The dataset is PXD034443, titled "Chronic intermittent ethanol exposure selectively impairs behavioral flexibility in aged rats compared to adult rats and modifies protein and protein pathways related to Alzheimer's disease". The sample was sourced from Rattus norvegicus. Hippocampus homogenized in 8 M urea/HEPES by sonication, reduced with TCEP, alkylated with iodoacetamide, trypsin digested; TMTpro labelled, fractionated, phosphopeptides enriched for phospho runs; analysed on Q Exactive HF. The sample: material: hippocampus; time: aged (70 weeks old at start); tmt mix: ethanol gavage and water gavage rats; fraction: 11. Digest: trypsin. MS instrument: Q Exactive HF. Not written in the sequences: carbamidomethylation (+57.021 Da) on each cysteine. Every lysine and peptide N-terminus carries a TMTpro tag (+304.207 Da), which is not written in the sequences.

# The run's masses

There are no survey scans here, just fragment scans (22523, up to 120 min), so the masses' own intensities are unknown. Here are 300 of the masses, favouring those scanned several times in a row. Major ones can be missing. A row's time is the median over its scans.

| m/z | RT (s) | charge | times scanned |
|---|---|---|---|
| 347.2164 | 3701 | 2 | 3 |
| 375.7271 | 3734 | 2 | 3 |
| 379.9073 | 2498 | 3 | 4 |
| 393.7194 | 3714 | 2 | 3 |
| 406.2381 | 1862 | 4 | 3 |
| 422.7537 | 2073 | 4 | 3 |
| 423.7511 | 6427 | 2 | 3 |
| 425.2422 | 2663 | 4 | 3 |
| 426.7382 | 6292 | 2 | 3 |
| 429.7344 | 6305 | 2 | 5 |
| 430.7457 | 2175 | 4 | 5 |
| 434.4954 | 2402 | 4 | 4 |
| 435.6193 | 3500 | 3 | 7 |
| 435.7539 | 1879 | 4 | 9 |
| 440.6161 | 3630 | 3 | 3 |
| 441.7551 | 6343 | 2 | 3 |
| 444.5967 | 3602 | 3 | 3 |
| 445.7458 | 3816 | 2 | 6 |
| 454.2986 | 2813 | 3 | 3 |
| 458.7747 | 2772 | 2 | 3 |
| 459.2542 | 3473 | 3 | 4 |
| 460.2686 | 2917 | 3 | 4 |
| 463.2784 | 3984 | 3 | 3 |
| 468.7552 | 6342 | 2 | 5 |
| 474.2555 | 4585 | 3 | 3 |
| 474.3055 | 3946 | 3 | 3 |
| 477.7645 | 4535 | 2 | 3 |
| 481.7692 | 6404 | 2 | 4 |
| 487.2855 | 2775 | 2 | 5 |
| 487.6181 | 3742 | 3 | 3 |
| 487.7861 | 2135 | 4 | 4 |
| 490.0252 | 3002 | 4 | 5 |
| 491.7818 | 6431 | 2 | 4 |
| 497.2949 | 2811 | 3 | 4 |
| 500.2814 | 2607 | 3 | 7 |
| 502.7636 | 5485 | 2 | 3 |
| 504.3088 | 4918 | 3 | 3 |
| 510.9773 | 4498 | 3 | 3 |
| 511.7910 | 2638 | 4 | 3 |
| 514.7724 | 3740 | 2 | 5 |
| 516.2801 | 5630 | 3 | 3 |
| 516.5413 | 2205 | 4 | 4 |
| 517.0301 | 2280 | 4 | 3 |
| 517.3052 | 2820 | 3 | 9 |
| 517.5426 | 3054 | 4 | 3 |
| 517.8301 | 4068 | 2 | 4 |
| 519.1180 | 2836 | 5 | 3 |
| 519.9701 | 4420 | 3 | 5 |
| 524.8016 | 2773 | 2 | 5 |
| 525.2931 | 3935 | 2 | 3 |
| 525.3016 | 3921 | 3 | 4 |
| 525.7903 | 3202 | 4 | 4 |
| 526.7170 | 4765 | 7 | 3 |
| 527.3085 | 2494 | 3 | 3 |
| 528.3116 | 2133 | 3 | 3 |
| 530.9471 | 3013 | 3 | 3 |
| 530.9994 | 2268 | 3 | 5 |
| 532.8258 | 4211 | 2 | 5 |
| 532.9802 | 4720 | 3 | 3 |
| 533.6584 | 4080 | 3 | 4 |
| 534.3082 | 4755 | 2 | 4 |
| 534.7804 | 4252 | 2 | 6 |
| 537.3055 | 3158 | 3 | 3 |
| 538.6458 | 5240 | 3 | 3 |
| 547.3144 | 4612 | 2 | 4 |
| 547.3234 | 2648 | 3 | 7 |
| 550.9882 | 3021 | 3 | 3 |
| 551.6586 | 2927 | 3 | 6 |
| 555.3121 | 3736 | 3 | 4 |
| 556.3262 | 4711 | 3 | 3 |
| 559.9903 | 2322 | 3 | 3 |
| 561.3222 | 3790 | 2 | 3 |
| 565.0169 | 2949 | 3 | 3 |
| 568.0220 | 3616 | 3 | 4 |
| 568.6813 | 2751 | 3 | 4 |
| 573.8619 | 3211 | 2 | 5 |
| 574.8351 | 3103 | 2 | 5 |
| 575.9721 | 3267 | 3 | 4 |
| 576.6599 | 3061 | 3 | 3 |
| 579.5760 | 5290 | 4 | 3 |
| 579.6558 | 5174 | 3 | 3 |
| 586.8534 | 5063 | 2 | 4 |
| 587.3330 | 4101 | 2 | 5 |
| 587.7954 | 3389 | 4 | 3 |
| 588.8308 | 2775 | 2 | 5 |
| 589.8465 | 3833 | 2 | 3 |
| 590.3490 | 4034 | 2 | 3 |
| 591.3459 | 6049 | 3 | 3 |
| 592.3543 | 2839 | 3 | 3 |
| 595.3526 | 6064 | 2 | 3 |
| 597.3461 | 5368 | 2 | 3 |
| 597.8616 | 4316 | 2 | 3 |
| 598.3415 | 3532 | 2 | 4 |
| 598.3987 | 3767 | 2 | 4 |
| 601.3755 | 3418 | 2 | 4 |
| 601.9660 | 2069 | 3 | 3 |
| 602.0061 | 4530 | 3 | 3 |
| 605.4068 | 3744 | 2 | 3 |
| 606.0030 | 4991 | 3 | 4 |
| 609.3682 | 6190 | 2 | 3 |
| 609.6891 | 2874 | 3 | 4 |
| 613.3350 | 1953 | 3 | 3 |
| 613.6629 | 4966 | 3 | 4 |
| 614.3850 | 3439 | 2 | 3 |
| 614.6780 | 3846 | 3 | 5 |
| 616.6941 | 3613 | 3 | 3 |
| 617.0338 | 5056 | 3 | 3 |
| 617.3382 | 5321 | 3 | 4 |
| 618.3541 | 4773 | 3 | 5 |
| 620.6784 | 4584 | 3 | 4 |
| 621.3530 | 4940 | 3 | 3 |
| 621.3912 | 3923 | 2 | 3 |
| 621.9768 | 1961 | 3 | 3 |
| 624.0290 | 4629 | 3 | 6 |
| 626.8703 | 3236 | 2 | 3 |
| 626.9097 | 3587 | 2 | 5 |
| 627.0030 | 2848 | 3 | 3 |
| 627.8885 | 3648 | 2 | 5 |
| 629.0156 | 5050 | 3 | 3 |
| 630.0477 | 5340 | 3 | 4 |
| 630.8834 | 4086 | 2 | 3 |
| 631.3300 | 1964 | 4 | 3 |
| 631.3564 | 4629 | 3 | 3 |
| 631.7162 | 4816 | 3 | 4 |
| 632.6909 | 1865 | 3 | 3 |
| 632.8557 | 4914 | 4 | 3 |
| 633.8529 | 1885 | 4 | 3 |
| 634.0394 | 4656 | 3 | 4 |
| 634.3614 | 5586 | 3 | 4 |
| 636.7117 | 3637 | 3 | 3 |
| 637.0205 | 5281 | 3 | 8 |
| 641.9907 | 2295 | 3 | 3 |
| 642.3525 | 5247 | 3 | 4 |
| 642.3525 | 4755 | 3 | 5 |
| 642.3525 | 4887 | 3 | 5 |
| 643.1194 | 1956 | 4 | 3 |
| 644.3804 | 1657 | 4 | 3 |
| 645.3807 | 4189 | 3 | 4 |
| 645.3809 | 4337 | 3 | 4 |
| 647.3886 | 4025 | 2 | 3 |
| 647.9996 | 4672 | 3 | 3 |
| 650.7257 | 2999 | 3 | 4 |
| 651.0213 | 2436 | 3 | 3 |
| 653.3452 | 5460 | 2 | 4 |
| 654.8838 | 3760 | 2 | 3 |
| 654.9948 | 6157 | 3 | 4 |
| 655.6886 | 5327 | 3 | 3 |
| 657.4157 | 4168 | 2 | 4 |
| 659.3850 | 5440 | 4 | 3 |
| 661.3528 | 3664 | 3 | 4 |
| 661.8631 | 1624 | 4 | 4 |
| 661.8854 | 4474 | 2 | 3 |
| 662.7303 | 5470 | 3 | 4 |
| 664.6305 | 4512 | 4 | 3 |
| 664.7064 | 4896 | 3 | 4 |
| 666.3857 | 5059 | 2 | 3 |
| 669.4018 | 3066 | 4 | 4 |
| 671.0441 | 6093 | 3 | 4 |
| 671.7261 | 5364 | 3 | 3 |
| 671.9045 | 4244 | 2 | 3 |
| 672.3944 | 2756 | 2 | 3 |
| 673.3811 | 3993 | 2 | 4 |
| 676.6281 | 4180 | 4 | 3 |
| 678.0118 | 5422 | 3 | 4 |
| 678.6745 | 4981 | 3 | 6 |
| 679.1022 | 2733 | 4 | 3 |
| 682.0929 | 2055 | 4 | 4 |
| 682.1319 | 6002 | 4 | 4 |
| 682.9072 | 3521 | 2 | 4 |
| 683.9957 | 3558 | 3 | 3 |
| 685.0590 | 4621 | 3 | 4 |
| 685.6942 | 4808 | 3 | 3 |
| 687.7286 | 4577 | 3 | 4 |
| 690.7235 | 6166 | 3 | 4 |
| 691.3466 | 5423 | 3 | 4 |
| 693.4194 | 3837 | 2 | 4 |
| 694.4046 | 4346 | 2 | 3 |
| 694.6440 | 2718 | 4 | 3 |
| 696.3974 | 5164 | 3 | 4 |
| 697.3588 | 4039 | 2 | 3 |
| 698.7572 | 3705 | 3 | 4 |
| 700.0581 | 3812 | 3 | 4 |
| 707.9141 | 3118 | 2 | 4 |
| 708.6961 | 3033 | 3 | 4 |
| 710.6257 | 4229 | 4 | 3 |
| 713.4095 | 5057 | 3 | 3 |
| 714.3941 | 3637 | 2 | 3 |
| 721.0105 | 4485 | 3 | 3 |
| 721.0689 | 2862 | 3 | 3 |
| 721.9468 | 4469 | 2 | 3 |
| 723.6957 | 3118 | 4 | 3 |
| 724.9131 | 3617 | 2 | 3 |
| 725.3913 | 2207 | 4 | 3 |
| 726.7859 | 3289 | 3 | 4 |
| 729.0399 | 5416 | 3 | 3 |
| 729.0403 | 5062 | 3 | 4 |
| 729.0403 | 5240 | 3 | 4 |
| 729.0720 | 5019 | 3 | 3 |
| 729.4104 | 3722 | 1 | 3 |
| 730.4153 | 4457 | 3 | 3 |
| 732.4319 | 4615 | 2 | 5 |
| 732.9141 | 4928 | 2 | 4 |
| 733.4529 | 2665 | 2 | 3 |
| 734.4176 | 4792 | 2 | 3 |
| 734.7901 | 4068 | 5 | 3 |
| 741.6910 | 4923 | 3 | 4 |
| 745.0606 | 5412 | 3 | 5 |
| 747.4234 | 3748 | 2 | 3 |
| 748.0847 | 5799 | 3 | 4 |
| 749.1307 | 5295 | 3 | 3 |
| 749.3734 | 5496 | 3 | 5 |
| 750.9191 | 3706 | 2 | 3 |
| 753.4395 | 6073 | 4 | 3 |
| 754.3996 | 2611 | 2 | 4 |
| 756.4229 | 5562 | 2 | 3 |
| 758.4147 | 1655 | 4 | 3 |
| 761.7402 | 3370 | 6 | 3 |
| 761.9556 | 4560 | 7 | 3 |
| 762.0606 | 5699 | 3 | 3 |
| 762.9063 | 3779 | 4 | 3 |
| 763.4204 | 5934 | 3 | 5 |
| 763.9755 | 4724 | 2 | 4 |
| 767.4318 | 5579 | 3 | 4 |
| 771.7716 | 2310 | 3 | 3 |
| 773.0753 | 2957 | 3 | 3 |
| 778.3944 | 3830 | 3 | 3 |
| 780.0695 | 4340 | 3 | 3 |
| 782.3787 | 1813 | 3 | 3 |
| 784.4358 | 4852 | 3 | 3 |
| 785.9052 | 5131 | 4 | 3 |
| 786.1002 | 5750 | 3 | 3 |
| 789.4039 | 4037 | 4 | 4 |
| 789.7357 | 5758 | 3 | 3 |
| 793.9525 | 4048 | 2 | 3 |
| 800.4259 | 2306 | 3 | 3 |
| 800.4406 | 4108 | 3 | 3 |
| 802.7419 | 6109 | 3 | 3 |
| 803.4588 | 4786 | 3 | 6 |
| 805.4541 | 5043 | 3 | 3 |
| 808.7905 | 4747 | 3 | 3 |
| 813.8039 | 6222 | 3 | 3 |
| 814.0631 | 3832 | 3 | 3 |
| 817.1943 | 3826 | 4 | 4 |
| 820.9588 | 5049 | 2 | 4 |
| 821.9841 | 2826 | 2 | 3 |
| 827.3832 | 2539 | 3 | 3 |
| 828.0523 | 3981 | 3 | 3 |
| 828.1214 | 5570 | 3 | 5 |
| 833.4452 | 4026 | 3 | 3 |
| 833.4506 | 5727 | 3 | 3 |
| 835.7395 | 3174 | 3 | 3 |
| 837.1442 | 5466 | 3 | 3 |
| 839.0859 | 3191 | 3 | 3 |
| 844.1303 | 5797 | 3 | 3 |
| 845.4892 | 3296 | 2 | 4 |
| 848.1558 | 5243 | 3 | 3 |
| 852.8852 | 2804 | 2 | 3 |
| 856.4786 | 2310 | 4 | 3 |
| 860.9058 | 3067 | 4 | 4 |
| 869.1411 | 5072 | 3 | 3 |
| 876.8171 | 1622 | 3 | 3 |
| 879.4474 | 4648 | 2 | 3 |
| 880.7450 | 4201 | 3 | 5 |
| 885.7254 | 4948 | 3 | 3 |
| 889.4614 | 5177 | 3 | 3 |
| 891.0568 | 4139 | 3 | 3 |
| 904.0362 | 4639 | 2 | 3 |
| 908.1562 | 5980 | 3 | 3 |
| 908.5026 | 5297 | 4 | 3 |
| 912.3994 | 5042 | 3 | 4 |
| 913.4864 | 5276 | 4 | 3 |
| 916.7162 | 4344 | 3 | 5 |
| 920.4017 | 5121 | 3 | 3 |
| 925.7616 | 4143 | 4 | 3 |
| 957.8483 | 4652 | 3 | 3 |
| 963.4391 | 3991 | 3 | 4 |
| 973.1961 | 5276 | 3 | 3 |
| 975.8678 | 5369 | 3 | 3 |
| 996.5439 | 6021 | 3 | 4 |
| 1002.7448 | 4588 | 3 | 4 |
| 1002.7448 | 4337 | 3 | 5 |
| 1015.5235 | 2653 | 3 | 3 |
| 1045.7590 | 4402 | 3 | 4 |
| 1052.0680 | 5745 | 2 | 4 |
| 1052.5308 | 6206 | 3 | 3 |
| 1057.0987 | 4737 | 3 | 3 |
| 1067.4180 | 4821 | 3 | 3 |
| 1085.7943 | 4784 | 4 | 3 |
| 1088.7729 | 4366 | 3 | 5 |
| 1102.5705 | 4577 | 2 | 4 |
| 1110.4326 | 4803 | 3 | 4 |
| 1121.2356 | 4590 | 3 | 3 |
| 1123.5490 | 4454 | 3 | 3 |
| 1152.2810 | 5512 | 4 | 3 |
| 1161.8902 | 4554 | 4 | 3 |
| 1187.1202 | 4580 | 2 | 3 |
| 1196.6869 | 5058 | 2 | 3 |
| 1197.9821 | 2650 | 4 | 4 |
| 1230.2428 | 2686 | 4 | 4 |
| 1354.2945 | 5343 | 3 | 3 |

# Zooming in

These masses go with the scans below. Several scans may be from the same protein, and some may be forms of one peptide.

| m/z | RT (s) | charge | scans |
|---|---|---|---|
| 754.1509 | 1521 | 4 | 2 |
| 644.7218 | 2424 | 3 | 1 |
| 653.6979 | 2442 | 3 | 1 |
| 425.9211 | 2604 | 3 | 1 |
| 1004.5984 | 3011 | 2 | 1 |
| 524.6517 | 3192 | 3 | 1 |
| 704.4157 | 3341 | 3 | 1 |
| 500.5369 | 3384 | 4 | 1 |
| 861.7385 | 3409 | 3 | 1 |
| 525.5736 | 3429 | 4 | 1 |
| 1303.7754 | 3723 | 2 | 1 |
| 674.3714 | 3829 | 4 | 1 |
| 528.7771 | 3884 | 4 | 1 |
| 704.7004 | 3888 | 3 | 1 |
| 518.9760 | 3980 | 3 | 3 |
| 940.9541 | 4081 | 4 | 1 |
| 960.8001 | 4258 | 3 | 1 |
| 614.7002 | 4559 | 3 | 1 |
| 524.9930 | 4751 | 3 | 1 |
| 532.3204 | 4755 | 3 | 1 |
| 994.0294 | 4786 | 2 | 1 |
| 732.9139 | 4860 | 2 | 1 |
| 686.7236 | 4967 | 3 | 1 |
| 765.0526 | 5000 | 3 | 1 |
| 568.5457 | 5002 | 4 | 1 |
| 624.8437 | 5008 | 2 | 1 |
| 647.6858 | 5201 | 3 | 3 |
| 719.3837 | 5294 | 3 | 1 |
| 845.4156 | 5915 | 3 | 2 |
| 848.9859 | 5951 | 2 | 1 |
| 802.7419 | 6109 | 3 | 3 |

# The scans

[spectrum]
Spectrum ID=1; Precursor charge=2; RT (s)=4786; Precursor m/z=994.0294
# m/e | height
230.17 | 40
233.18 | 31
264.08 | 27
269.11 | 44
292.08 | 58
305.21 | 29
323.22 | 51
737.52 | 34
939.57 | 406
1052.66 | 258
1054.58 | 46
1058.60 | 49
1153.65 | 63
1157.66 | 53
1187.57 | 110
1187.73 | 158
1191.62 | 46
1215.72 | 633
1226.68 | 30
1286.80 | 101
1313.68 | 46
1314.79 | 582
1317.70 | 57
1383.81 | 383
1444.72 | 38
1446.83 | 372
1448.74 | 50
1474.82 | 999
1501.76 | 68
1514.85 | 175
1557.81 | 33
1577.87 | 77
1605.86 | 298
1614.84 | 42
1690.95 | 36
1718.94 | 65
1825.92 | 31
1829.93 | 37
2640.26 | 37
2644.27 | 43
Best candidate: KSDIYVCMISY [confident, 99%]
Fragment assignments: 264.08 = internal-CM-CO, 269.11 = y2, 292.08 = internal-CM, 305.21 = intact tag, 737.52 = b1, 939.57 = b3, 1052.66 = b4, 1187.73 = a5, 1215.72 = b5, 1286.80 = a6, 1314.79 = b6, 1446.83 = a7, 1474.82 = b7, 1577.87 = a8, 1605.86 = b8, 1690.95 = a9, 1718.94 = b9

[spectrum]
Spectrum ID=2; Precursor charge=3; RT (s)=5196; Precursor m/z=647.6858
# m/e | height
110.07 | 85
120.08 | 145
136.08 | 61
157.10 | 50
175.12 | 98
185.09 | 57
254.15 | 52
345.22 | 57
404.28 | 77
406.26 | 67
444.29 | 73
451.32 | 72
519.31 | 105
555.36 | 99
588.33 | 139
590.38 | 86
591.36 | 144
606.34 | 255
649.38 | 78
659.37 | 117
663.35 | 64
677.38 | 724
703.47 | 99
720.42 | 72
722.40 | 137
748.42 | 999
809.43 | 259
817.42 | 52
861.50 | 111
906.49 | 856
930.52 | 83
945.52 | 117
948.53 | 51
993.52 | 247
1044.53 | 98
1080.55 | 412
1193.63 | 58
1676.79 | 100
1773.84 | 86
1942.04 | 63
Best candidate: VDSAALSSPSMFVLGR [confident, 99%]
Fragment assignments: 120.08 = imm F, 157.10 = internal-SP-CO, 175.12 = y1, 185.09 = internal-SP, 345.22 = y3, 404.28 = b1, 444.29 = y4, 519.31 = b2, 588.33 = b3-H2O, 591.36 = y5, 606.34 = b3, 649.38 = a4, 659.37 = b4-H2O, 677.38 = b4, 720.42 = a5, 722.40 = y6, 748.42 = b5, 809.43 = y7, 861.50 = b6, 906.49 = y8, 930.52 = b7-H2O, 948.53 = b7, 993.52 = y9, 1080.55 = y10, 1193.63 = y11

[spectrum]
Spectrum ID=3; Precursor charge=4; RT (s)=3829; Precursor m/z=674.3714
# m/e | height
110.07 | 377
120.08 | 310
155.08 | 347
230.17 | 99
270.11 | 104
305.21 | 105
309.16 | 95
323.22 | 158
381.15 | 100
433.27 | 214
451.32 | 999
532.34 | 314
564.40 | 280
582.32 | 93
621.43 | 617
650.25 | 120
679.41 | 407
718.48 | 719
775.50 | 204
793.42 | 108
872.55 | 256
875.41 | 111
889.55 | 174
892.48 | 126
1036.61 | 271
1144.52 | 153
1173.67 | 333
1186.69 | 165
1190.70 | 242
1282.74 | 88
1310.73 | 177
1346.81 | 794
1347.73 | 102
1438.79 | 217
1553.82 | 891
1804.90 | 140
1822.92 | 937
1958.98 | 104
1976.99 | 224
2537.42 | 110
Best candidate: QVFPLFHHQDPGDPGPGIK [confident, 99%]
Fragment assignments: 110.07 = imm H, 120.08 = imm F, 155.08 = internal-PG, 270.11 = internal-DPG, 305.21 = intact tag, 309.16 = internal-PGPG, 381.15 = internal-HQD, 433.27 = b1, 451.32 = y1, 532.34 = b2, 564.40 = y2, 621.43 = y3, 679.41 = b3, 718.48 = y4, 775.50 = y5, 872.55 = y6, 889.55 = b5, 1036.61 = b6, 1173.67 = b7, 1282.74 = a8, 1310.73 = b8, 1347.73 = precursor++, 1438.79 = b9, 1553.82 = b10, 1804.90 = b13-H2O, 1822.92 = b13, 1958.98 = b15-H2O, 1976.99 = b15

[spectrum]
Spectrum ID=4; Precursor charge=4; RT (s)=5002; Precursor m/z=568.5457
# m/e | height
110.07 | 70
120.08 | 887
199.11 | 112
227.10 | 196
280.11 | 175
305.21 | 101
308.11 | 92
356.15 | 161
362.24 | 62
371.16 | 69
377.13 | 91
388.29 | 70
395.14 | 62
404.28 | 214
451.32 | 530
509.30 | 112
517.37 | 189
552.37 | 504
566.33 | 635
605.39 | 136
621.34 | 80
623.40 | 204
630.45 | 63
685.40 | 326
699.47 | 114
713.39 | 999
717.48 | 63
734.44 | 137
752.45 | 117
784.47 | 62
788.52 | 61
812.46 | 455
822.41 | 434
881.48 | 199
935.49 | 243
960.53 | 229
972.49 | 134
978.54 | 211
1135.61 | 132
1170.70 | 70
Best candidate: GFGFVCFSSPEEATK [confident, 99%]
Fragment assignments: 120.08 = imm F, 199.11 = internal-PE-CO, 227.10 = internal-PE, 280.11 = internal-CF-CO, 305.21 = intact tag, 308.11 = internal-CF, 356.15 = internal-PEE, 362.24 = b1, 377.13 = internal-CFS-H2O, 395.14 = internal-CFS, 451.32 = y1, 509.30 = b2, 552.37 = y2, 566.33 = b3, 605.39 = y3-H2O, 623.40 = y3, 685.40 = a4, 713.39 = b4, 734.44 = y4-H2O, 752.45 = y4, 784.47 = a5, 812.46 = b5, 881.48 = y5, 960.53 = y6-H2O, 972.49 = b6, 978.54 = y6

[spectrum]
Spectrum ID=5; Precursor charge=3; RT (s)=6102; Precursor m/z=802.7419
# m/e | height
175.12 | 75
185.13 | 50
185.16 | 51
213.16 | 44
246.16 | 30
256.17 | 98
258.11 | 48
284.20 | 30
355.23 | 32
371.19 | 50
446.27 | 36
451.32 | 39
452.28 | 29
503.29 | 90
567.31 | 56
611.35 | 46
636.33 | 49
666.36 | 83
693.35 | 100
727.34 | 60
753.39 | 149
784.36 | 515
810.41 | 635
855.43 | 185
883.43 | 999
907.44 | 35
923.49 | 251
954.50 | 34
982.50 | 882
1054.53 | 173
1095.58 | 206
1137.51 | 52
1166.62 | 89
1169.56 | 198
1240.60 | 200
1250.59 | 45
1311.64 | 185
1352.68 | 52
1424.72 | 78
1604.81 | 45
Best candidate: FDCGVVIAADMLGSYGSLAR [confident, 99%]
Fragment assignments: 175.12 = y1, 185.13 = internal-IA, 185.16 = internal-VI-CO, 213.16 = internal-VI, 246.16 = y2, 256.17 = internal-GVV, 258.11 = internal-AAD, 284.20 = internal-VIA, 355.23 = internal-VIAA, 371.19 = internal-IAAD, 446.27 = y4, 452.28 = b1, 503.29 = y5, 567.31 = b2, 666.36 = y6, 727.34 = b3, 753.39 = y7, 784.36 = b4, 810.41 = y8, 855.43 = a5, 883.43 = b5, 923.49 = y9, 954.50 = a6, 982.50 = b6, 1054.53 = y10, 1095.58 = b7, 1166.62 = b8, 1169.56 = y11, 1240.60 = y12, 1311.64 = y13, 1352.68 = b10, 1424.72 = y14

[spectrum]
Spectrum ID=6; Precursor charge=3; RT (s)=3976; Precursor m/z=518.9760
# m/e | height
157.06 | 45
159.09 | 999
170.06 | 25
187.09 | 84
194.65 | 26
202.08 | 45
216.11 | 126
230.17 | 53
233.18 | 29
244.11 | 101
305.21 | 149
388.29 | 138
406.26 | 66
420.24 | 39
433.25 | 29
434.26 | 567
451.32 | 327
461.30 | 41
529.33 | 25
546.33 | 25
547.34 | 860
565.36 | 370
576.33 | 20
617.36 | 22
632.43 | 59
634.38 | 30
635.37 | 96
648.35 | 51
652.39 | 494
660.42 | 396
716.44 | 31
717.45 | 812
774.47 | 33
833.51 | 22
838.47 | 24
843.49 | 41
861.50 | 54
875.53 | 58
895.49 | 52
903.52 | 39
Best candidate: EIIGWSNK [confident, 99%]
Fragment assignments: 159.09 = imm W, 202.08 = internal-SN, 216.11 = internal-GW-CO, 244.11 = internal-GW, 305.21 = intact tag, 406.26 = a1, 434.26 = b1, 451.32 = y1, 529.33 = b2-H2O, 547.34 = b2, 565.36 = y2, 632.43 = a3, 634.38 = y3-H2O, 635.37 = y3-NH3, 652.39 = y3, 660.42 = b3, 717.45 = b4, 838.47 = y4, 875.53 = a5, 895.49 = y5, 903.52 = b5

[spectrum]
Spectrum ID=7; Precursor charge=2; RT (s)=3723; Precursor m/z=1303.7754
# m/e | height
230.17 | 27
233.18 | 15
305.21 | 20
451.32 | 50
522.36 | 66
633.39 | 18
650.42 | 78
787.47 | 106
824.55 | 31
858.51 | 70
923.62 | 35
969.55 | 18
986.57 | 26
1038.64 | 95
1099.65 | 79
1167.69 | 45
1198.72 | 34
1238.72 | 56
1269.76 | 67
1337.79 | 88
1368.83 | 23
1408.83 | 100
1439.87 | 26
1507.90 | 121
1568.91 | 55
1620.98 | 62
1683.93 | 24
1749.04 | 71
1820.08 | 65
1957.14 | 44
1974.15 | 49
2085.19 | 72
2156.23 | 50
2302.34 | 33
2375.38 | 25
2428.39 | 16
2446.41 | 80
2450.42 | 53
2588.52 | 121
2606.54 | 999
Best candidate: SKVDEAVAVLQAHQAK [confident, 99%]
Fragment assignments: 305.21 = intact tag, 451.32 = y1, 522.36 = y2, 633.39 = y3-NH3, 650.42 = y3, 787.47 = y4, 824.55 = b2, 858.51 = y5, 923.62 = b3, 969.55 = y6-NH3, 986.57 = y6, 1038.64 = b4, 1099.65 = y7, 1167.69 = b5, 1198.72 = y8, 1238.72 = b6, 1269.76 = y9, 1337.79 = b7, 1368.83 = y10, 1408.83 = b8, 1439.87 = y11, 1507.90 = b9, 1568.91 = y12, 1620.98 = b10, 1683.93 = y13, 1749.04 = b11, 1820.08 = b12, 1957.14 = b13, 2085.19 = b14, 2156.23 = b15, 2606.54 = precursor

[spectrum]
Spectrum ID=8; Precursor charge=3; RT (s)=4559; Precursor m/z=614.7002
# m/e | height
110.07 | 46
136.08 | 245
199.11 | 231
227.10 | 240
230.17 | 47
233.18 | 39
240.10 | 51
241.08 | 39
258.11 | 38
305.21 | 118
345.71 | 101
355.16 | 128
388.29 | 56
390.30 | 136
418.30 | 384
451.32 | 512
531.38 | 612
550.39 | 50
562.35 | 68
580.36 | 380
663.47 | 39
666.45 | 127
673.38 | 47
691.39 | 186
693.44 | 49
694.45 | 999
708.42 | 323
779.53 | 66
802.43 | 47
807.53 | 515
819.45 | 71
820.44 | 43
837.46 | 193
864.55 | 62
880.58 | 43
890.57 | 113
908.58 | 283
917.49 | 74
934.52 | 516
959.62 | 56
Best candidate: ILYLTPEQEK [confident, 99%]
Fragment assignments: 136.08 = imm Y, 199.11 = internal-TP, 227.10 = internal-PE, 240.10 = internal-EQ-H2O, 258.11 = internal-EQ, 305.21 = intact tag, 345.71 = y3-H2O++, 355.16 = internal-PEQ, 390.30 = a1, 418.30 = b1, 451.32 = y1, 531.38 = b2, 562.35 = y2-H2O, 580.36 = y2, 666.45 = a3, 691.39 = y3-NH3, 694.45 = b3, 708.42 = y3, 779.53 = a4, 807.53 = b4, 819.45 = y4-H2O, 820.44 = y4-NH3, 837.46 = y4, 880.58 = a5, 890.57 = b5-H2O, 908.58 = b5, 917.49 = y5-NH3, 934.52 = y5

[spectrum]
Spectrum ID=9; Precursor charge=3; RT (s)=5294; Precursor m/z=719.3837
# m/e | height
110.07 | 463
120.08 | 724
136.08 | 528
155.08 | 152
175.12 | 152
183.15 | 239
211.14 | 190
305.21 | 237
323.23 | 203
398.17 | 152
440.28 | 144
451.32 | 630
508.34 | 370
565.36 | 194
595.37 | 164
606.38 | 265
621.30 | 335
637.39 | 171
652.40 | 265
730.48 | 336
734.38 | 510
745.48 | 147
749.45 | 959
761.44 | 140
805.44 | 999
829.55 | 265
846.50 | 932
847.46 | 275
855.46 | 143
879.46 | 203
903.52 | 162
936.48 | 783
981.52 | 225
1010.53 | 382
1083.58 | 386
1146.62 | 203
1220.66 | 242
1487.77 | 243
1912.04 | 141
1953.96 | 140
Best candidate: ALNSDMPLYILSSSQGR [probable, 90%]
Fragment assignments: 136.08 = imm Y, 175.12 = y1, 305.21 = intact tag, 621.30 = y6, 734.38 = y7, 805.44 = b5, 847.46 = y8, 936.48 = b6, 1010.53 = y9, 1146.62 = b8, 1220.66 = y11

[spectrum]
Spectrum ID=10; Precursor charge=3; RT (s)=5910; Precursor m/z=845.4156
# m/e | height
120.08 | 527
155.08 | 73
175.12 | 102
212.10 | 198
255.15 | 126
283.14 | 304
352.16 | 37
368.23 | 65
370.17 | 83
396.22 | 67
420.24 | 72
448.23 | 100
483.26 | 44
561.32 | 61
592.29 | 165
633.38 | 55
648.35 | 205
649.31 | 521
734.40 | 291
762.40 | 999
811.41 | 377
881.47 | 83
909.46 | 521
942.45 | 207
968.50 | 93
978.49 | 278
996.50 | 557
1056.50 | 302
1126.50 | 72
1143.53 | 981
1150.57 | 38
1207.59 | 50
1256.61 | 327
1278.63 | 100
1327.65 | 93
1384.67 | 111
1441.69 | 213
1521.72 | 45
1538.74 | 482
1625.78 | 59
Best candidate: DGDGIFSPGGAISNMYSIMAAR [confident, 99%]
Fragment assignments: 120.08 = imm F, 155.08 = internal-PG, 175.12 = y1, 212.10 = internal-PGG, 283.14 = internal-PGGA, 396.22 = internal-PGGAI, 420.24 = b1, 448.23 = y4, 483.26 = internal-PGGAIS, 561.32 = y5, 592.29 = b3, 648.35 = y6, 649.31 = b4, 734.40 = a5, 762.40 = b5, 811.41 = y7, 881.47 = a6, 909.46 = b6, 942.45 = y8, 968.50 = a7, 978.49 = b7-H2O, 996.50 = b7, 1056.50 = y9, 1126.50 = y10-NH3, 1143.53 = y10, 1150.57 = b9, 1207.59 = b10, 1256.61 = y11, 1278.63 = b11, 1327.65 = y12, 1384.67 = y13, 1441.69 = y14, 1521.72 = y15-NH3, 1538.74 = y15, 1625.78 = y16

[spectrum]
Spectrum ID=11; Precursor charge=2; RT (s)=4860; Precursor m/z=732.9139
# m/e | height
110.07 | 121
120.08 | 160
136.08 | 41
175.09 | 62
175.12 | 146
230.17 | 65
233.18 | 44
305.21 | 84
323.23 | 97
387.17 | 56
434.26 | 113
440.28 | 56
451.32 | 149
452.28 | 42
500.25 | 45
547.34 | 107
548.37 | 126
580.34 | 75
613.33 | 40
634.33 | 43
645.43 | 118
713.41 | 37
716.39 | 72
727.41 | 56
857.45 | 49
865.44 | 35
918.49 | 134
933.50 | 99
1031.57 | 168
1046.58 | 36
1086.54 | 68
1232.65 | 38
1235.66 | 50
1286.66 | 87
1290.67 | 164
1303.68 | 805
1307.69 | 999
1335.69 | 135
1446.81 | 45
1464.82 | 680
Best candidate: ELPSW[Oxidation]ILMR [likely, 75%]
Fragment assignments: 175.12 = y1, 305.21 = intact tag, 434.26 = b1, 547.34 = b2, 713.41 = b4-H2O, 918.49 = y7, 933.50 = b5, 1031.57 = y8, 1046.58 = b6, 1464.82 = precursor

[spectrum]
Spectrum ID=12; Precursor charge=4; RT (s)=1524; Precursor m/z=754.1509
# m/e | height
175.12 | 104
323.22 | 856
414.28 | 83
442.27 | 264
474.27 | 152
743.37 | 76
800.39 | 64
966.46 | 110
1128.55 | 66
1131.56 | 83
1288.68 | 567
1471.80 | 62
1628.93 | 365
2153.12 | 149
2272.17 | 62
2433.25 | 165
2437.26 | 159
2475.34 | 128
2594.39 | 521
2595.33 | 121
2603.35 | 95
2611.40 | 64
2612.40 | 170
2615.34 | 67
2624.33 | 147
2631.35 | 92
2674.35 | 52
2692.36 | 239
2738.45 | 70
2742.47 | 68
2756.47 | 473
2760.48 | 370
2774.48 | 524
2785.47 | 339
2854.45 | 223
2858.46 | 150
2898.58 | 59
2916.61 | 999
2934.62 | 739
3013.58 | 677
Best candidate: unknown

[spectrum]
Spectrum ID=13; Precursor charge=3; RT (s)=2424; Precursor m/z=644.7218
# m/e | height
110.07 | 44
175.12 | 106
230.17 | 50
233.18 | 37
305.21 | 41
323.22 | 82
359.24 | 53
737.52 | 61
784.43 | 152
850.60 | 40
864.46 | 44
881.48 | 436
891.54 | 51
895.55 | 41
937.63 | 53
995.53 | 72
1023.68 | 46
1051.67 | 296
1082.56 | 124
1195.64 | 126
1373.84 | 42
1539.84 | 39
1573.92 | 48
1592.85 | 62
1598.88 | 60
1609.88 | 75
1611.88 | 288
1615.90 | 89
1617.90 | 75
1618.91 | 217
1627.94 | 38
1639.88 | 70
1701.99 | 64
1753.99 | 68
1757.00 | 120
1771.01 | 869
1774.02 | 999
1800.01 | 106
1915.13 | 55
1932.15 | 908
Best candidate: KLSNPPQAEAIR [confident, 99%]
Fragment assignments: 175.12 = y1, 305.21 = intact tag, 359.24 = y3, 737.52 = b1, 784.43 = y7, 850.60 = b2, 864.46 = y8-NH3, 881.48 = y8, 937.63 = b3, 995.53 = y9, 1023.68 = a4, 1051.67 = b4, 1082.56 = y10, 1195.64 = y11, 1373.84 = b7, 1573.92 = b9, 1627.94 = b10-NH3, 1932.15 = precursor

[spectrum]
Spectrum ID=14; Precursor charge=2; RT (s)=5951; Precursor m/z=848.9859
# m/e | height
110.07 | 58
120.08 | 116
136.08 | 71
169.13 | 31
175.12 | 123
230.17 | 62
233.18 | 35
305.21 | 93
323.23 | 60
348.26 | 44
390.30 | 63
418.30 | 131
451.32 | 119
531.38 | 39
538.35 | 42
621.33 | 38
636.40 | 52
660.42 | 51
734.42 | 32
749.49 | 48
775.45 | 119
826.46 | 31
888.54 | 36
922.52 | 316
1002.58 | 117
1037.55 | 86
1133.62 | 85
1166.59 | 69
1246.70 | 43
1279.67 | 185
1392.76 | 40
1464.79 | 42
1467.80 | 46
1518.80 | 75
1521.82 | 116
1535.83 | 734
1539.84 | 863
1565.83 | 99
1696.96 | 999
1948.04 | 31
Best candidate: ILEDLNMLYIR [confident, 99%]
Fragment assignments: 136.08 = imm Y, 175.12 = y1, 305.21 = intact tag, 390.30 = a1, 418.30 = b1, 531.38 = b2, 660.42 = b3, 775.45 = b4, 888.54 = b5, 922.52 = y7, 1002.58 = b6, 1037.55 = y8, 1133.62 = b7, 1166.59 = y9, 1246.70 = b8, 1279.67 = y10, 1696.96 = precursor

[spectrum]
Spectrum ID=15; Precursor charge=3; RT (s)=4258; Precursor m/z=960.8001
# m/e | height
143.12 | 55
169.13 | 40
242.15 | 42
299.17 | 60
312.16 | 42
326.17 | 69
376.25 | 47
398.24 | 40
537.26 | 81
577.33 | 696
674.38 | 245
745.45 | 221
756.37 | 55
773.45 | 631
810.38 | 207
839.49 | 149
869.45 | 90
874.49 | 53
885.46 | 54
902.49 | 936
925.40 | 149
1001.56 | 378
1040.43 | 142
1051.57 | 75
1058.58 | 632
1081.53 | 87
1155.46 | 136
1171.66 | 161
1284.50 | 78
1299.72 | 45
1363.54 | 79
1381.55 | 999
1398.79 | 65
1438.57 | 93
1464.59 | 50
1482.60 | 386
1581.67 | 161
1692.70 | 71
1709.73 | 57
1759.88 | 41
Best candidate: ASNPVEVGIQVTPEDDDCLSTSSR [confident, 99%]
Fragment assignments: 242.15 = internal-IQ, 299.17 = internal-GIQ, 326.17 = internal-PVE, 376.25 = b1, 398.24 = internal-VGIQ, 537.26 = y5, 577.33 = b3, 674.38 = b4, 745.45 = a5, 773.45 = b5, 810.38 = y7, 874.49 = a6, 885.46 = b6-NH3, 902.49 = b6, 925.40 = y8, 1001.56 = b7, 1040.43 = y9, 1058.58 = b8, 1155.46 = y10, 1171.66 = b9, 1284.50 = y11, 1299.72 = b10, 1363.54 = y12-H2O, 1381.55 = y12, 1398.79 = b11, 1464.59 = y13-H2O, 1482.60 = y13, 1581.67 = y14, 1692.70 = y15-NH3, 1709.73 = y15

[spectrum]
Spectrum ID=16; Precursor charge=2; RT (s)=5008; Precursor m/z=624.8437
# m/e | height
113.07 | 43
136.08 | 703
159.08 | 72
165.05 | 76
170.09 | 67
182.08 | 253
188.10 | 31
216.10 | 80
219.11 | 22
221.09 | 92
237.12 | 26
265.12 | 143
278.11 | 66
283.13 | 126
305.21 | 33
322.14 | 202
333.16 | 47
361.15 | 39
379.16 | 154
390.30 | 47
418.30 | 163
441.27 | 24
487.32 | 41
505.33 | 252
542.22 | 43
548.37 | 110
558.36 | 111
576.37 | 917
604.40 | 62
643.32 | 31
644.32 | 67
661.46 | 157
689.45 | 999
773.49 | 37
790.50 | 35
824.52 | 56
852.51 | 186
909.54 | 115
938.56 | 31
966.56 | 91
Best candidate: LSAIYGGTY [confident, 99%]
Fragment assignments: 136.08 = imm Y, 159.08 = internal-SA, 182.08 = y1, 216.10 = internal-GGT, 221.09 = internal-YG, 265.12 = y2-H2O, 278.11 = internal-YGG, 283.13 = y2, 305.21 = intact tag, 322.14 = y3-H2O, 379.16 = y4-H2O, 390.30 = a1, 418.30 = b1, 487.32 = b2-H2O, 505.33 = b2, 542.22 = y5-H2O, 548.37 = a3, 558.36 = b3-H2O, 576.37 = b3, 661.46 = a4, 689.45 = b4, 824.52 = a5, 852.51 = b5, 909.54 = b6, 938.56 = a7, 966.56 = b7

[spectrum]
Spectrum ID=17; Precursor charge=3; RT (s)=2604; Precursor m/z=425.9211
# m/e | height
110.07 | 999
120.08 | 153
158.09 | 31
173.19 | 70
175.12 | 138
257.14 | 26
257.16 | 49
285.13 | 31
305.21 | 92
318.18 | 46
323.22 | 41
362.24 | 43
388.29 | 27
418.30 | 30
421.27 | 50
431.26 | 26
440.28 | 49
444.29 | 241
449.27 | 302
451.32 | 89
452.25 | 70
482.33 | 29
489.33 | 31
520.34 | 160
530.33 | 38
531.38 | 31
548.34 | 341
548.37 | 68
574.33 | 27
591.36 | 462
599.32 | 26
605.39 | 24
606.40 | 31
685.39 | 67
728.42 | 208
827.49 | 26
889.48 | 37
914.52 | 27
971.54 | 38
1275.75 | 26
Best candidate: GSVHFGLVR [confident, 99%]
Fragment assignments: 110.07 = imm H, 120.08 = imm F, 158.09 = y1-NH3, 175.12 = y1, 257.14 = internal-HF-CO, 257.16 = y2-NH3, 285.13 = internal-HF, 305.21 = intact tag, 318.18 = internal-FGL, 362.24 = b1, 421.27 = a2, 431.26 = b2-H2O, 444.29 = y4, 449.27 = b2, 520.34 = a3, 530.33 = b3-H2O, 548.34 = b3, 574.33 = y5-NH3, 591.36 = y5, 685.39 = b4, 728.42 = y6, 827.49 = y7, 889.48 = b6, 914.52 = y8, 1275.75 = precursor

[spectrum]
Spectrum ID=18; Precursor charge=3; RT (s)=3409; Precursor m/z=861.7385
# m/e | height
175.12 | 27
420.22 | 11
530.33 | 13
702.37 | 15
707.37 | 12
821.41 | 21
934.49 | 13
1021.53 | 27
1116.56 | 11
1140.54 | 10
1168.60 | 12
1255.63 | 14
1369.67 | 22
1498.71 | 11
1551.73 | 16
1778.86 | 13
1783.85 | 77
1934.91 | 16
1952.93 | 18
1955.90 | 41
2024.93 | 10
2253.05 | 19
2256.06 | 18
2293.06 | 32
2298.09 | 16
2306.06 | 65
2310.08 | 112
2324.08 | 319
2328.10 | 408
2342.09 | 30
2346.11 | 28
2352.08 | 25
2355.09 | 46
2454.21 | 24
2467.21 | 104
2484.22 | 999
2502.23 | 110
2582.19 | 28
Best candidate: no peptide assigned

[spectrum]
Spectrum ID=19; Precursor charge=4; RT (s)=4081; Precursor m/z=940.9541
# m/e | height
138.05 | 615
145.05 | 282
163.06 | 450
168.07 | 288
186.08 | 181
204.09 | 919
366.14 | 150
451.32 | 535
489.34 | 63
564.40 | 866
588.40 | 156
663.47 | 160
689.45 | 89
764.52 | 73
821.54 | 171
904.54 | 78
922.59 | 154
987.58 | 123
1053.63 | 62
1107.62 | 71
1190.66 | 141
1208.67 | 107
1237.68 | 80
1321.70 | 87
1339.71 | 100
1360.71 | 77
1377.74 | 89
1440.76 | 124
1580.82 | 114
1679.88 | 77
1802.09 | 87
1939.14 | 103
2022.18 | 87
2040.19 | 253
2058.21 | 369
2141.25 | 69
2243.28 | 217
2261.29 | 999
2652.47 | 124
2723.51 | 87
Best candidate: LAVTN[Glycan:HexNAc2Hex8]TTMTGTVLK [probable, 90%]
Fragment assignments: 138.05 = HexNAc fragment, 168.07 = HexNAc-2H2O, 186.08 = HexNAc-H2O, 204.09 = HexNAc, 366.14 = HexHexNAc, 451.32 = y1, 489.34 = b2, 564.40 = y2, 588.40 = b3, 663.47 = y3, 689.45 = b4, 764.52 = y4, 821.54 = y5, 904.54 = b6, 922.59 = y6, 987.58 = b7-H2O, 1053.63 = y7, 1237.68 = b9, 1377.74 = b11-H2O, 2058.21 = Y0, 2261.29 = Y1

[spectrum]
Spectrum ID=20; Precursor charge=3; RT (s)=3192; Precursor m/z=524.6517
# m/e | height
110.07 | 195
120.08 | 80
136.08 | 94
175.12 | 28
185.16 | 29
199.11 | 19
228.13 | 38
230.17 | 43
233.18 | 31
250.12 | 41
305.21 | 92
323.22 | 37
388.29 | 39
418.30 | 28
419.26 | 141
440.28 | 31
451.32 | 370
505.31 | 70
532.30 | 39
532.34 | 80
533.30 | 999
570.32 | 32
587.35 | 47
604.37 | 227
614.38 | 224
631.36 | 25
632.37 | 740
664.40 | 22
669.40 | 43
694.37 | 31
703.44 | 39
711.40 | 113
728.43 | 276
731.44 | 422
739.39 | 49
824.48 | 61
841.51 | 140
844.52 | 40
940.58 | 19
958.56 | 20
Best candidate: NNVVINYK [confident, 99%]
Fragment assignments: 136.08 = imm Y, 228.13 = internal-IN, 305.21 = intact tag, 419.26 = b1, 451.32 = y1, 505.31 = a2, 533.30 = b2, 604.37 = a3, 614.38 = y2, 632.37 = b3, 703.44 = a4, 711.40 = y3-NH3, 728.43 = y3, 731.44 = b4, 824.48 = y4-NH3, 841.51 = y4, 844.52 = b5, 940.58 = y5, 958.56 = b6

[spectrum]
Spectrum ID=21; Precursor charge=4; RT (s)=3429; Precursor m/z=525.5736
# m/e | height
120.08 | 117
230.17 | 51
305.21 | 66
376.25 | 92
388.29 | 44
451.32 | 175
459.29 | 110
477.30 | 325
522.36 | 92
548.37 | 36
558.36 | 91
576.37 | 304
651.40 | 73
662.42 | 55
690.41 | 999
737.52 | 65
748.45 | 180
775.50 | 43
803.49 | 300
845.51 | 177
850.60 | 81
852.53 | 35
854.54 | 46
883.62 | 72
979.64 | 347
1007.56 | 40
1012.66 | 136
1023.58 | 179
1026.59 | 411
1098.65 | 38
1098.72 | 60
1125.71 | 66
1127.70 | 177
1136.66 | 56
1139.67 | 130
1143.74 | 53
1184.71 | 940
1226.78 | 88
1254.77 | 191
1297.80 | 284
Best candidate: KIEFQPPEAK [confident, 99%]
Fragment assignments: 120.08 = imm F, 305.21 = intact tag, 451.32 = y1, 522.36 = y2, 651.40 = y3, 737.52 = b1, 748.45 = y4, 845.51 = y5, 850.60 = b2, 979.64 = b3, 1226.78 = a5, 1254.77 = b5

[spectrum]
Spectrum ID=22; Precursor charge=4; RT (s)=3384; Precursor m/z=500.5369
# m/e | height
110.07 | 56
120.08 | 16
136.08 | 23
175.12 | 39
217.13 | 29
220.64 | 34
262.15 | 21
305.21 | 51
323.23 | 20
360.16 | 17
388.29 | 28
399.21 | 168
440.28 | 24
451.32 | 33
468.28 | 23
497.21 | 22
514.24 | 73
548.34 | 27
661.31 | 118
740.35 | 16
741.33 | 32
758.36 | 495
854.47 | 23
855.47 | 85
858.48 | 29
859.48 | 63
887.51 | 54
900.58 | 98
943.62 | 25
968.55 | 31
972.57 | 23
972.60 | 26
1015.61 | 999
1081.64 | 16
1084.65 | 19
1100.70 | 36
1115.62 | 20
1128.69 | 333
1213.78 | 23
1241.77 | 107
Best candidate: YKDILPFDHSR [confident, 99%]
Fragment assignments: 110.07 = imm H, 120.08 = imm F, 136.08 = imm Y, 175.12 = y1, 262.15 = y2, 305.21 = intact tag, 360.16 = internal-PFD, 399.21 = y3, 440.28 = a1, 468.28 = b1, 497.21 = y4-NH3, 514.24 = y4, 548.34 = internal-KD, 661.31 = y5, 740.35 = y6-H2O, 741.33 = y6-NH3, 758.36 = y6, 900.58 = b2, 1015.61 = b3, 1100.70 = a4, 1128.69 = b4, 1213.78 = a5, 1241.77 = b5

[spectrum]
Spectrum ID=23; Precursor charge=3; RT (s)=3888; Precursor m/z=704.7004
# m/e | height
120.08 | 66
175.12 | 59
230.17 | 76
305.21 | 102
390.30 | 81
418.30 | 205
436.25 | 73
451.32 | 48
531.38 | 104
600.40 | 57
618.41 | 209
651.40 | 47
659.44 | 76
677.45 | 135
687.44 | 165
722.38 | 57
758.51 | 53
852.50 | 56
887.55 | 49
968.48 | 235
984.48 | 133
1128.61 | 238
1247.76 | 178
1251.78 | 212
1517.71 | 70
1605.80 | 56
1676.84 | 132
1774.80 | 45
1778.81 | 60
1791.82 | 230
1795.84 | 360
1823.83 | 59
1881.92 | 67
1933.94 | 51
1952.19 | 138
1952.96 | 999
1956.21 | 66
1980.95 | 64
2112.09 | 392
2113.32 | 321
Best candidate: MAGSAFDFENMKR [probable, 90%]
Fragment assignments: 120.08 = imm F, 175.12 = y1, 305.21 = intact tag, 436.25 = b1, 722.38 = b5, 852.50 = y4, 984.48 = b7, 1128.61 = y6, 1605.80 = y11, 1676.84 = y12, 2112.09 = precursor

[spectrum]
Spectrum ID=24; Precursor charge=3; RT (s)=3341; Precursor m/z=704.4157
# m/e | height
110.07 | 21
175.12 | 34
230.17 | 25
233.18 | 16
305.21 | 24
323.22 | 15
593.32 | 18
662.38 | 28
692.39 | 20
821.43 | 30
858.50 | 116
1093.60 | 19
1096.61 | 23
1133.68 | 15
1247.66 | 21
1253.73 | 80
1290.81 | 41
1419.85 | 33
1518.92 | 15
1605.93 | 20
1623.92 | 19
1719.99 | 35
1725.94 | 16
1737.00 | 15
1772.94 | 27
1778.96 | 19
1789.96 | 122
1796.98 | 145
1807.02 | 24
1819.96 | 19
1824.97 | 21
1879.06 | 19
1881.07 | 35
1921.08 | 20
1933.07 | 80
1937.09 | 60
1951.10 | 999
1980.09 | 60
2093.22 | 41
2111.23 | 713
Best candidate: SNSVEKPVSSLLSR [confident, 99%]
Fragment assignments: 175.12 = y1, 305.21 = intact tag, 593.32 = b3, 662.38 = y6, 692.39 = b4, 821.43 = b5, 858.50 = y8, 1253.73 = b6, 1290.81 = y9, 1419.85 = y10, 1518.92 = y11, 1605.93 = y12, 1623.92 = b10, 1719.99 = y13, 1737.00 = b11, 2111.23 = precursor

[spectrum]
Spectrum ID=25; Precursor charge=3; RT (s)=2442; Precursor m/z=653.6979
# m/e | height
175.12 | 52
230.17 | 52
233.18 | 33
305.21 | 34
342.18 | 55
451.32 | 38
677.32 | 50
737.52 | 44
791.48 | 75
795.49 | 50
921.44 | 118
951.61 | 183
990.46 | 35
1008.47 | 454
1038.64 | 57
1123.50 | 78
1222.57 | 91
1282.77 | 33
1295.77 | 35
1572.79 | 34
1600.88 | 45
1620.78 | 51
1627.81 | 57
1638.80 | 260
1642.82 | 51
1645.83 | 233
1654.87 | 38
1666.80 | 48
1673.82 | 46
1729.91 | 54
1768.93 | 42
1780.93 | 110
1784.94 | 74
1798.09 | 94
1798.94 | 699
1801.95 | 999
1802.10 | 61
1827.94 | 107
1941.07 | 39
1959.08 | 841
Best candidate: KVDSPFSSGSPSR [confident, 99%]
Fragment assignments: 175.12 = y1, 305.21 = intact tag, 342.18 = y3-NH3, 677.32 = y7, 737.52 = b1, 921.44 = y9, 951.61 = b3, 990.46 = y10-H2O, 1008.47 = y10, 1038.64 = b4, 1123.50 = y11, 1222.57 = y12, 1282.77 = b6, 1600.88 = b10, 1959.08 = precursor

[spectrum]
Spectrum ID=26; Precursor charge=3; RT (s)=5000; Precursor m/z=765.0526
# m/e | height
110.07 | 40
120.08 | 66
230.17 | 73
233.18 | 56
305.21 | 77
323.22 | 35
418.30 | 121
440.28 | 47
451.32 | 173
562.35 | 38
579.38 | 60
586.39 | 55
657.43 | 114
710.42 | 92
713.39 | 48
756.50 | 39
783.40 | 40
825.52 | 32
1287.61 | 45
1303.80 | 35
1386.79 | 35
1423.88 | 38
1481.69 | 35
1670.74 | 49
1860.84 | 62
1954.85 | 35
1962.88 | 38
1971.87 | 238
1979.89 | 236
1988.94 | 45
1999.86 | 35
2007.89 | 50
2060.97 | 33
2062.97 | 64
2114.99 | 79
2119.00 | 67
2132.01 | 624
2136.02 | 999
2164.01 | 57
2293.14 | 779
Best candidate: GFGFVCFSSPEEATK with a sodium ion in place of a proton (+21.982 Da) (unlocalised) [possible, 40%]
Fragment assignments: 120.08 = imm F, 305.21 = intact tag, 451.32 = y1, 713.39 = b4, 1481.69 = y10, 1670.74 = b12, 2293.14 = precursor

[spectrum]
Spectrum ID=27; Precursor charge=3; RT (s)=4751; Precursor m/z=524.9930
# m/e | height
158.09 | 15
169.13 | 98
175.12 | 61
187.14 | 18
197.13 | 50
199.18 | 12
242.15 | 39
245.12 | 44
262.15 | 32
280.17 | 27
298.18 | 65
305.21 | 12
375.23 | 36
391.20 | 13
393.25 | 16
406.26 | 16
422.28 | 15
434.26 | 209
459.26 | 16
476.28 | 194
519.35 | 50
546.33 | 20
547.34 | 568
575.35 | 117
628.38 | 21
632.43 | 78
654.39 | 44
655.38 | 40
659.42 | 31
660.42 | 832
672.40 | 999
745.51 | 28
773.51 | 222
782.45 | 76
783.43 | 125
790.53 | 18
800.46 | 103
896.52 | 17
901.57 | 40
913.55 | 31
Best candidate: ELLLQPVTISR [confident, 99%]
Fragment assignments: 158.09 = y1-NH3, 169.13 = internal-PV-CO, 175.12 = y1, 197.13 = internal-PV, 242.15 = internal-LQ, 245.12 = y2-NH3, 262.15 = y2, 280.17 = internal-PVT-H2O, 298.18 = internal-PVT, 305.21 = intact tag, 375.23 = y3, 406.26 = a1, 434.26 = b1, 459.26 = y4-NH3, 476.28 = y4, 519.35 = a2, 547.34 = b2, 575.35 = y5, 632.43 = a3, 654.39 = y6-H2O, 655.38 = y6-NH3, 660.42 = b3, 672.40 = y6, 745.51 = a4, 773.51 = b4, 782.45 = y7-H2O, 783.43 = y7-NH3, 800.46 = y7, 896.52 = y8-NH3, 901.57 = b5, 913.55 = y8

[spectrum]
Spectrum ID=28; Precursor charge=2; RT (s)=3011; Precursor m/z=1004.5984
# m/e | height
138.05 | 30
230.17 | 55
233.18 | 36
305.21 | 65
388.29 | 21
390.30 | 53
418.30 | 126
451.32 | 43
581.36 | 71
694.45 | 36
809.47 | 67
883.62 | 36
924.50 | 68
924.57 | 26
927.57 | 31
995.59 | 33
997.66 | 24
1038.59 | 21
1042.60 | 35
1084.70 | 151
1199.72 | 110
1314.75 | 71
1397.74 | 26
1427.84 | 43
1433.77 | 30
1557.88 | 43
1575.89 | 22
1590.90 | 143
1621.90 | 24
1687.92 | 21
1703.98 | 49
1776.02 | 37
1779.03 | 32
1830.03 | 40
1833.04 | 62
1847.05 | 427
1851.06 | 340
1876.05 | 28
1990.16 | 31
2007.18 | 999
Best candidate: IYIDDSNKK [confident, 99%]
Fragment assignments: 305.21 = intact tag, 390.30 = a1, 418.30 = b1, 451.32 = y1, 581.36 = b2, 694.45 = b3, 809.47 = b4, 883.62 = y2, 924.50 = b5, 995.59 = precursor-H2O++, 997.66 = y3, 1084.70 = y4, 1199.72 = y5, 1314.75 = y6, 1427.84 = y7, 1557.88 = b8, 1590.90 = y8

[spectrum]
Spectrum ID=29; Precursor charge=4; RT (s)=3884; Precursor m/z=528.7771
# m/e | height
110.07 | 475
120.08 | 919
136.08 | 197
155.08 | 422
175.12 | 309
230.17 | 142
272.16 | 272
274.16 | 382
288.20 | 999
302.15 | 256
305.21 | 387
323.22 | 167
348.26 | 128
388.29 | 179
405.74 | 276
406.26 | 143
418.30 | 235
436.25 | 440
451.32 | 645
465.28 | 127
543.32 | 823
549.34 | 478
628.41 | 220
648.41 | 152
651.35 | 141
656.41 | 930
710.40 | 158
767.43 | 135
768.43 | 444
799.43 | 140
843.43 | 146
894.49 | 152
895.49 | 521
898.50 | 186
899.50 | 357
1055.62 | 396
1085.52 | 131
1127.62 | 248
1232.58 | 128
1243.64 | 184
Best candidate: MAGSAFDFENMKR [probable, 90%]
Fragment assignments: 120.08 = imm F, 175.12 = y1, 305.21 = intact tag, 436.25 = b1, 651.35 = b4, 1243.64 = y7

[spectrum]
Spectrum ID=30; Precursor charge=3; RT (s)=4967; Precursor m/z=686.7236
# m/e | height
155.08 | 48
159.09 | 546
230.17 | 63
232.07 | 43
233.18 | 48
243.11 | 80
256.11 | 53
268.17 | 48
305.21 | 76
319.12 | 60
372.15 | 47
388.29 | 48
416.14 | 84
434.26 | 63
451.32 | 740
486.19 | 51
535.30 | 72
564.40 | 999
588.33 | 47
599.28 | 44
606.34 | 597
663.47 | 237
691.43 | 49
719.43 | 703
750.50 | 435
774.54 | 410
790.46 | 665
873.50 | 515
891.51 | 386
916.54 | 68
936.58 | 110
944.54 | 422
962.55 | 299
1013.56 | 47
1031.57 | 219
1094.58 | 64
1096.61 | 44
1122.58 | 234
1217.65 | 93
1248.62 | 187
Best candidate: ETALATACWSVLK [confident, 99%]
Fragment assignments: 159.09 = imm W, 232.07 = internal-AC, 305.21 = intact tag, 434.26 = b1, 451.32 = y1, 535.30 = b2, 564.40 = y2, 588.33 = b3-H2O, 606.34 = b3, 663.47 = y3, 691.43 = a4, 719.43 = b4, 750.50 = y4, 790.46 = b5, 873.50 = b6-H2O, 891.51 = b6, 936.58 = y5, 944.54 = b7-H2O, 962.55 = b7, 1094.58 = a8, 1096.61 = y6, 1122.58 = b8

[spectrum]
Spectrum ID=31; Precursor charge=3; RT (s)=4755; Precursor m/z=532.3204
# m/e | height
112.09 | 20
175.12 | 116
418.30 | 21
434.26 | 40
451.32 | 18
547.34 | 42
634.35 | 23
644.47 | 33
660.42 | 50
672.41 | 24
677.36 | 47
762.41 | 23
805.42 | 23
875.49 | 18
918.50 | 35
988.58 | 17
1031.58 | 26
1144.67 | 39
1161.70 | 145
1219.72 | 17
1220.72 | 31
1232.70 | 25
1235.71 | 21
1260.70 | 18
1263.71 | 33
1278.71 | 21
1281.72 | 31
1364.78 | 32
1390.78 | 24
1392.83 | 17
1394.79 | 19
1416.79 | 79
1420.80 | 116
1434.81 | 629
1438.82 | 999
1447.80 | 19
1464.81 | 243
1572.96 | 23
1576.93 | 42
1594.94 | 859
Best candidate: no confident match

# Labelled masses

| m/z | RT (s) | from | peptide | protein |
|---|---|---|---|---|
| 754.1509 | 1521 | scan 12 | unknown | - |
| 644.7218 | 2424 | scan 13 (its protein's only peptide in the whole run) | KLSNPPQAEAIR | Smyd2 (rests on one peptide) |
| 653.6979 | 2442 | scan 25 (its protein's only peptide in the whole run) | KVDSPFSSGSPSR | Prkag2 (rests on one peptide) |
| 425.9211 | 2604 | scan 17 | GSVHFGLVR | Ube2o |
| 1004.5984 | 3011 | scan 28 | IYIDDSNKK | Pip4k2a |
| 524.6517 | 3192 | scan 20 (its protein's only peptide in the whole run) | NNVVINYK | Prpf8 (rests on one peptide) |
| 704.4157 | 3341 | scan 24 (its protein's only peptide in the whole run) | SNSVEKPVSSLLSR | Evl (rests on one peptide) |
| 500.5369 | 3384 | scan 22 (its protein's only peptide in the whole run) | YKDILPFDHSR | Ptpn12 (rests on one peptide) |
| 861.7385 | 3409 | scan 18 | unknown | - |
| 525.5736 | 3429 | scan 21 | KIEFQPPEAK | Ube2o |
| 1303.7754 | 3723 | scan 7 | SKVDEAVAVLQAHQAK | Pabpc1 |
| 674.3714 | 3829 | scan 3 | QVFPLFHHQDPGDPGPGIK | Smg8 |
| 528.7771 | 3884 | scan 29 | MAGSAFDFENMKR | Gdi1 |
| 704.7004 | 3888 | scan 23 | MAGSAFDFENMKR | Gdi1 |
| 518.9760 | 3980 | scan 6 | EIIGWSNK | Gad1 |
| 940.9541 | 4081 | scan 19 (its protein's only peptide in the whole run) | LAVTN[Glycan:HexNAc2Hex8]TTMTGTVLK | Stim1 (rests on one peptide) |
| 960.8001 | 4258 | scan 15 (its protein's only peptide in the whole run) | ASNPVEVGIQVTPEDDDCLSTSSR | Bcl11a (rests on one peptide) |
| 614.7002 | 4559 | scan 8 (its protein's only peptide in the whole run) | ILYLTPEQEK | Etf1 (rests on one peptide) |
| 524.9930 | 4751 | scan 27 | ELLLQPVTISR | Arpc4 |
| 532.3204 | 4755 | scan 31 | unknown | - |
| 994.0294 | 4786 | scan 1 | KSDIYVCMISY | Gdi1 |
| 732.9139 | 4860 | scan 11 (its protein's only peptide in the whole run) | ELPSW[Oxidation]ILMR (uncertain) | Atp5mf, if the peptide is right (rests on one peptide) |
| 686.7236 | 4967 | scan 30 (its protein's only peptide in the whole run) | ETALATACWSVLK | Miga2 (rests on one peptide) |
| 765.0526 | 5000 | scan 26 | GFGFVCFSSPEEATK with a sodium ion in place of a proton (+21.982 Da) (unlocalised) (only a guess) | Pabpc1, if the peptide is right |
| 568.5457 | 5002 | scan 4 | GFGFVCFSSPEEATK | Pabpc1 |
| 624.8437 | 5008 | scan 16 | LSAIYGGTY | Gdi1 (or a close relative) |
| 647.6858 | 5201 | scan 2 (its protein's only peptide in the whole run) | VDSAALSSPSMFVLGR | Nup153 (rests on one peptide) |
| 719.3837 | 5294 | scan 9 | ALNSDMPLYILSSSQGR | Smg8 |
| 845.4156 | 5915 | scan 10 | DGDGIFSPGGAISNMYSIMAAR | Gad1 |
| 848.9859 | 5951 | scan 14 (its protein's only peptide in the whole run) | ILEDLNMLYIR | Rtkn (rests on one peptide) |
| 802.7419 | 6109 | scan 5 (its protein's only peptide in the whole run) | FDCGVVIAADMLGSYGSLAR | Psmb4 (rests on one peptide) |

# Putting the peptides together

- Scans 1, 16, 23 and 29: 3 peptides of Rab GDP dissociation inhibitor alpha (Gdi1, P50398). These scans cover residues 241-249, 329-339 and 424-436 of its 447 residues. 1 of the peptides could also come from a close relative.
- Scans 3 and 9: 2 peptides of Nonsense-mediated mRNA decay factor SMG8 (Smg8, D3ZQ80). These scans cover residues 75-93 and 882-898 of its 991 residues.
- Scans 4 and 7: 2 peptides of Polyadenylate-binding protein 1 (Pabpc1, Q9EPH8). These scans cover residues 334-348 and 605-620 of its 636 residues. Scan 26 may belong here too.
- Scans 6 and 10: 2 peptides of Glutamate decarboxylase 1 (Gad1, P18088). These scans cover residues 234-263 of its 593 residues.
- Scans 17 and 21: 2 peptides of (E3-independent) E2 ubiquitin-conjugating enzyme (Ube2o, A0A8I6A0W6). These scans cover residues 70-78 and 943-952 of its 1291 residues.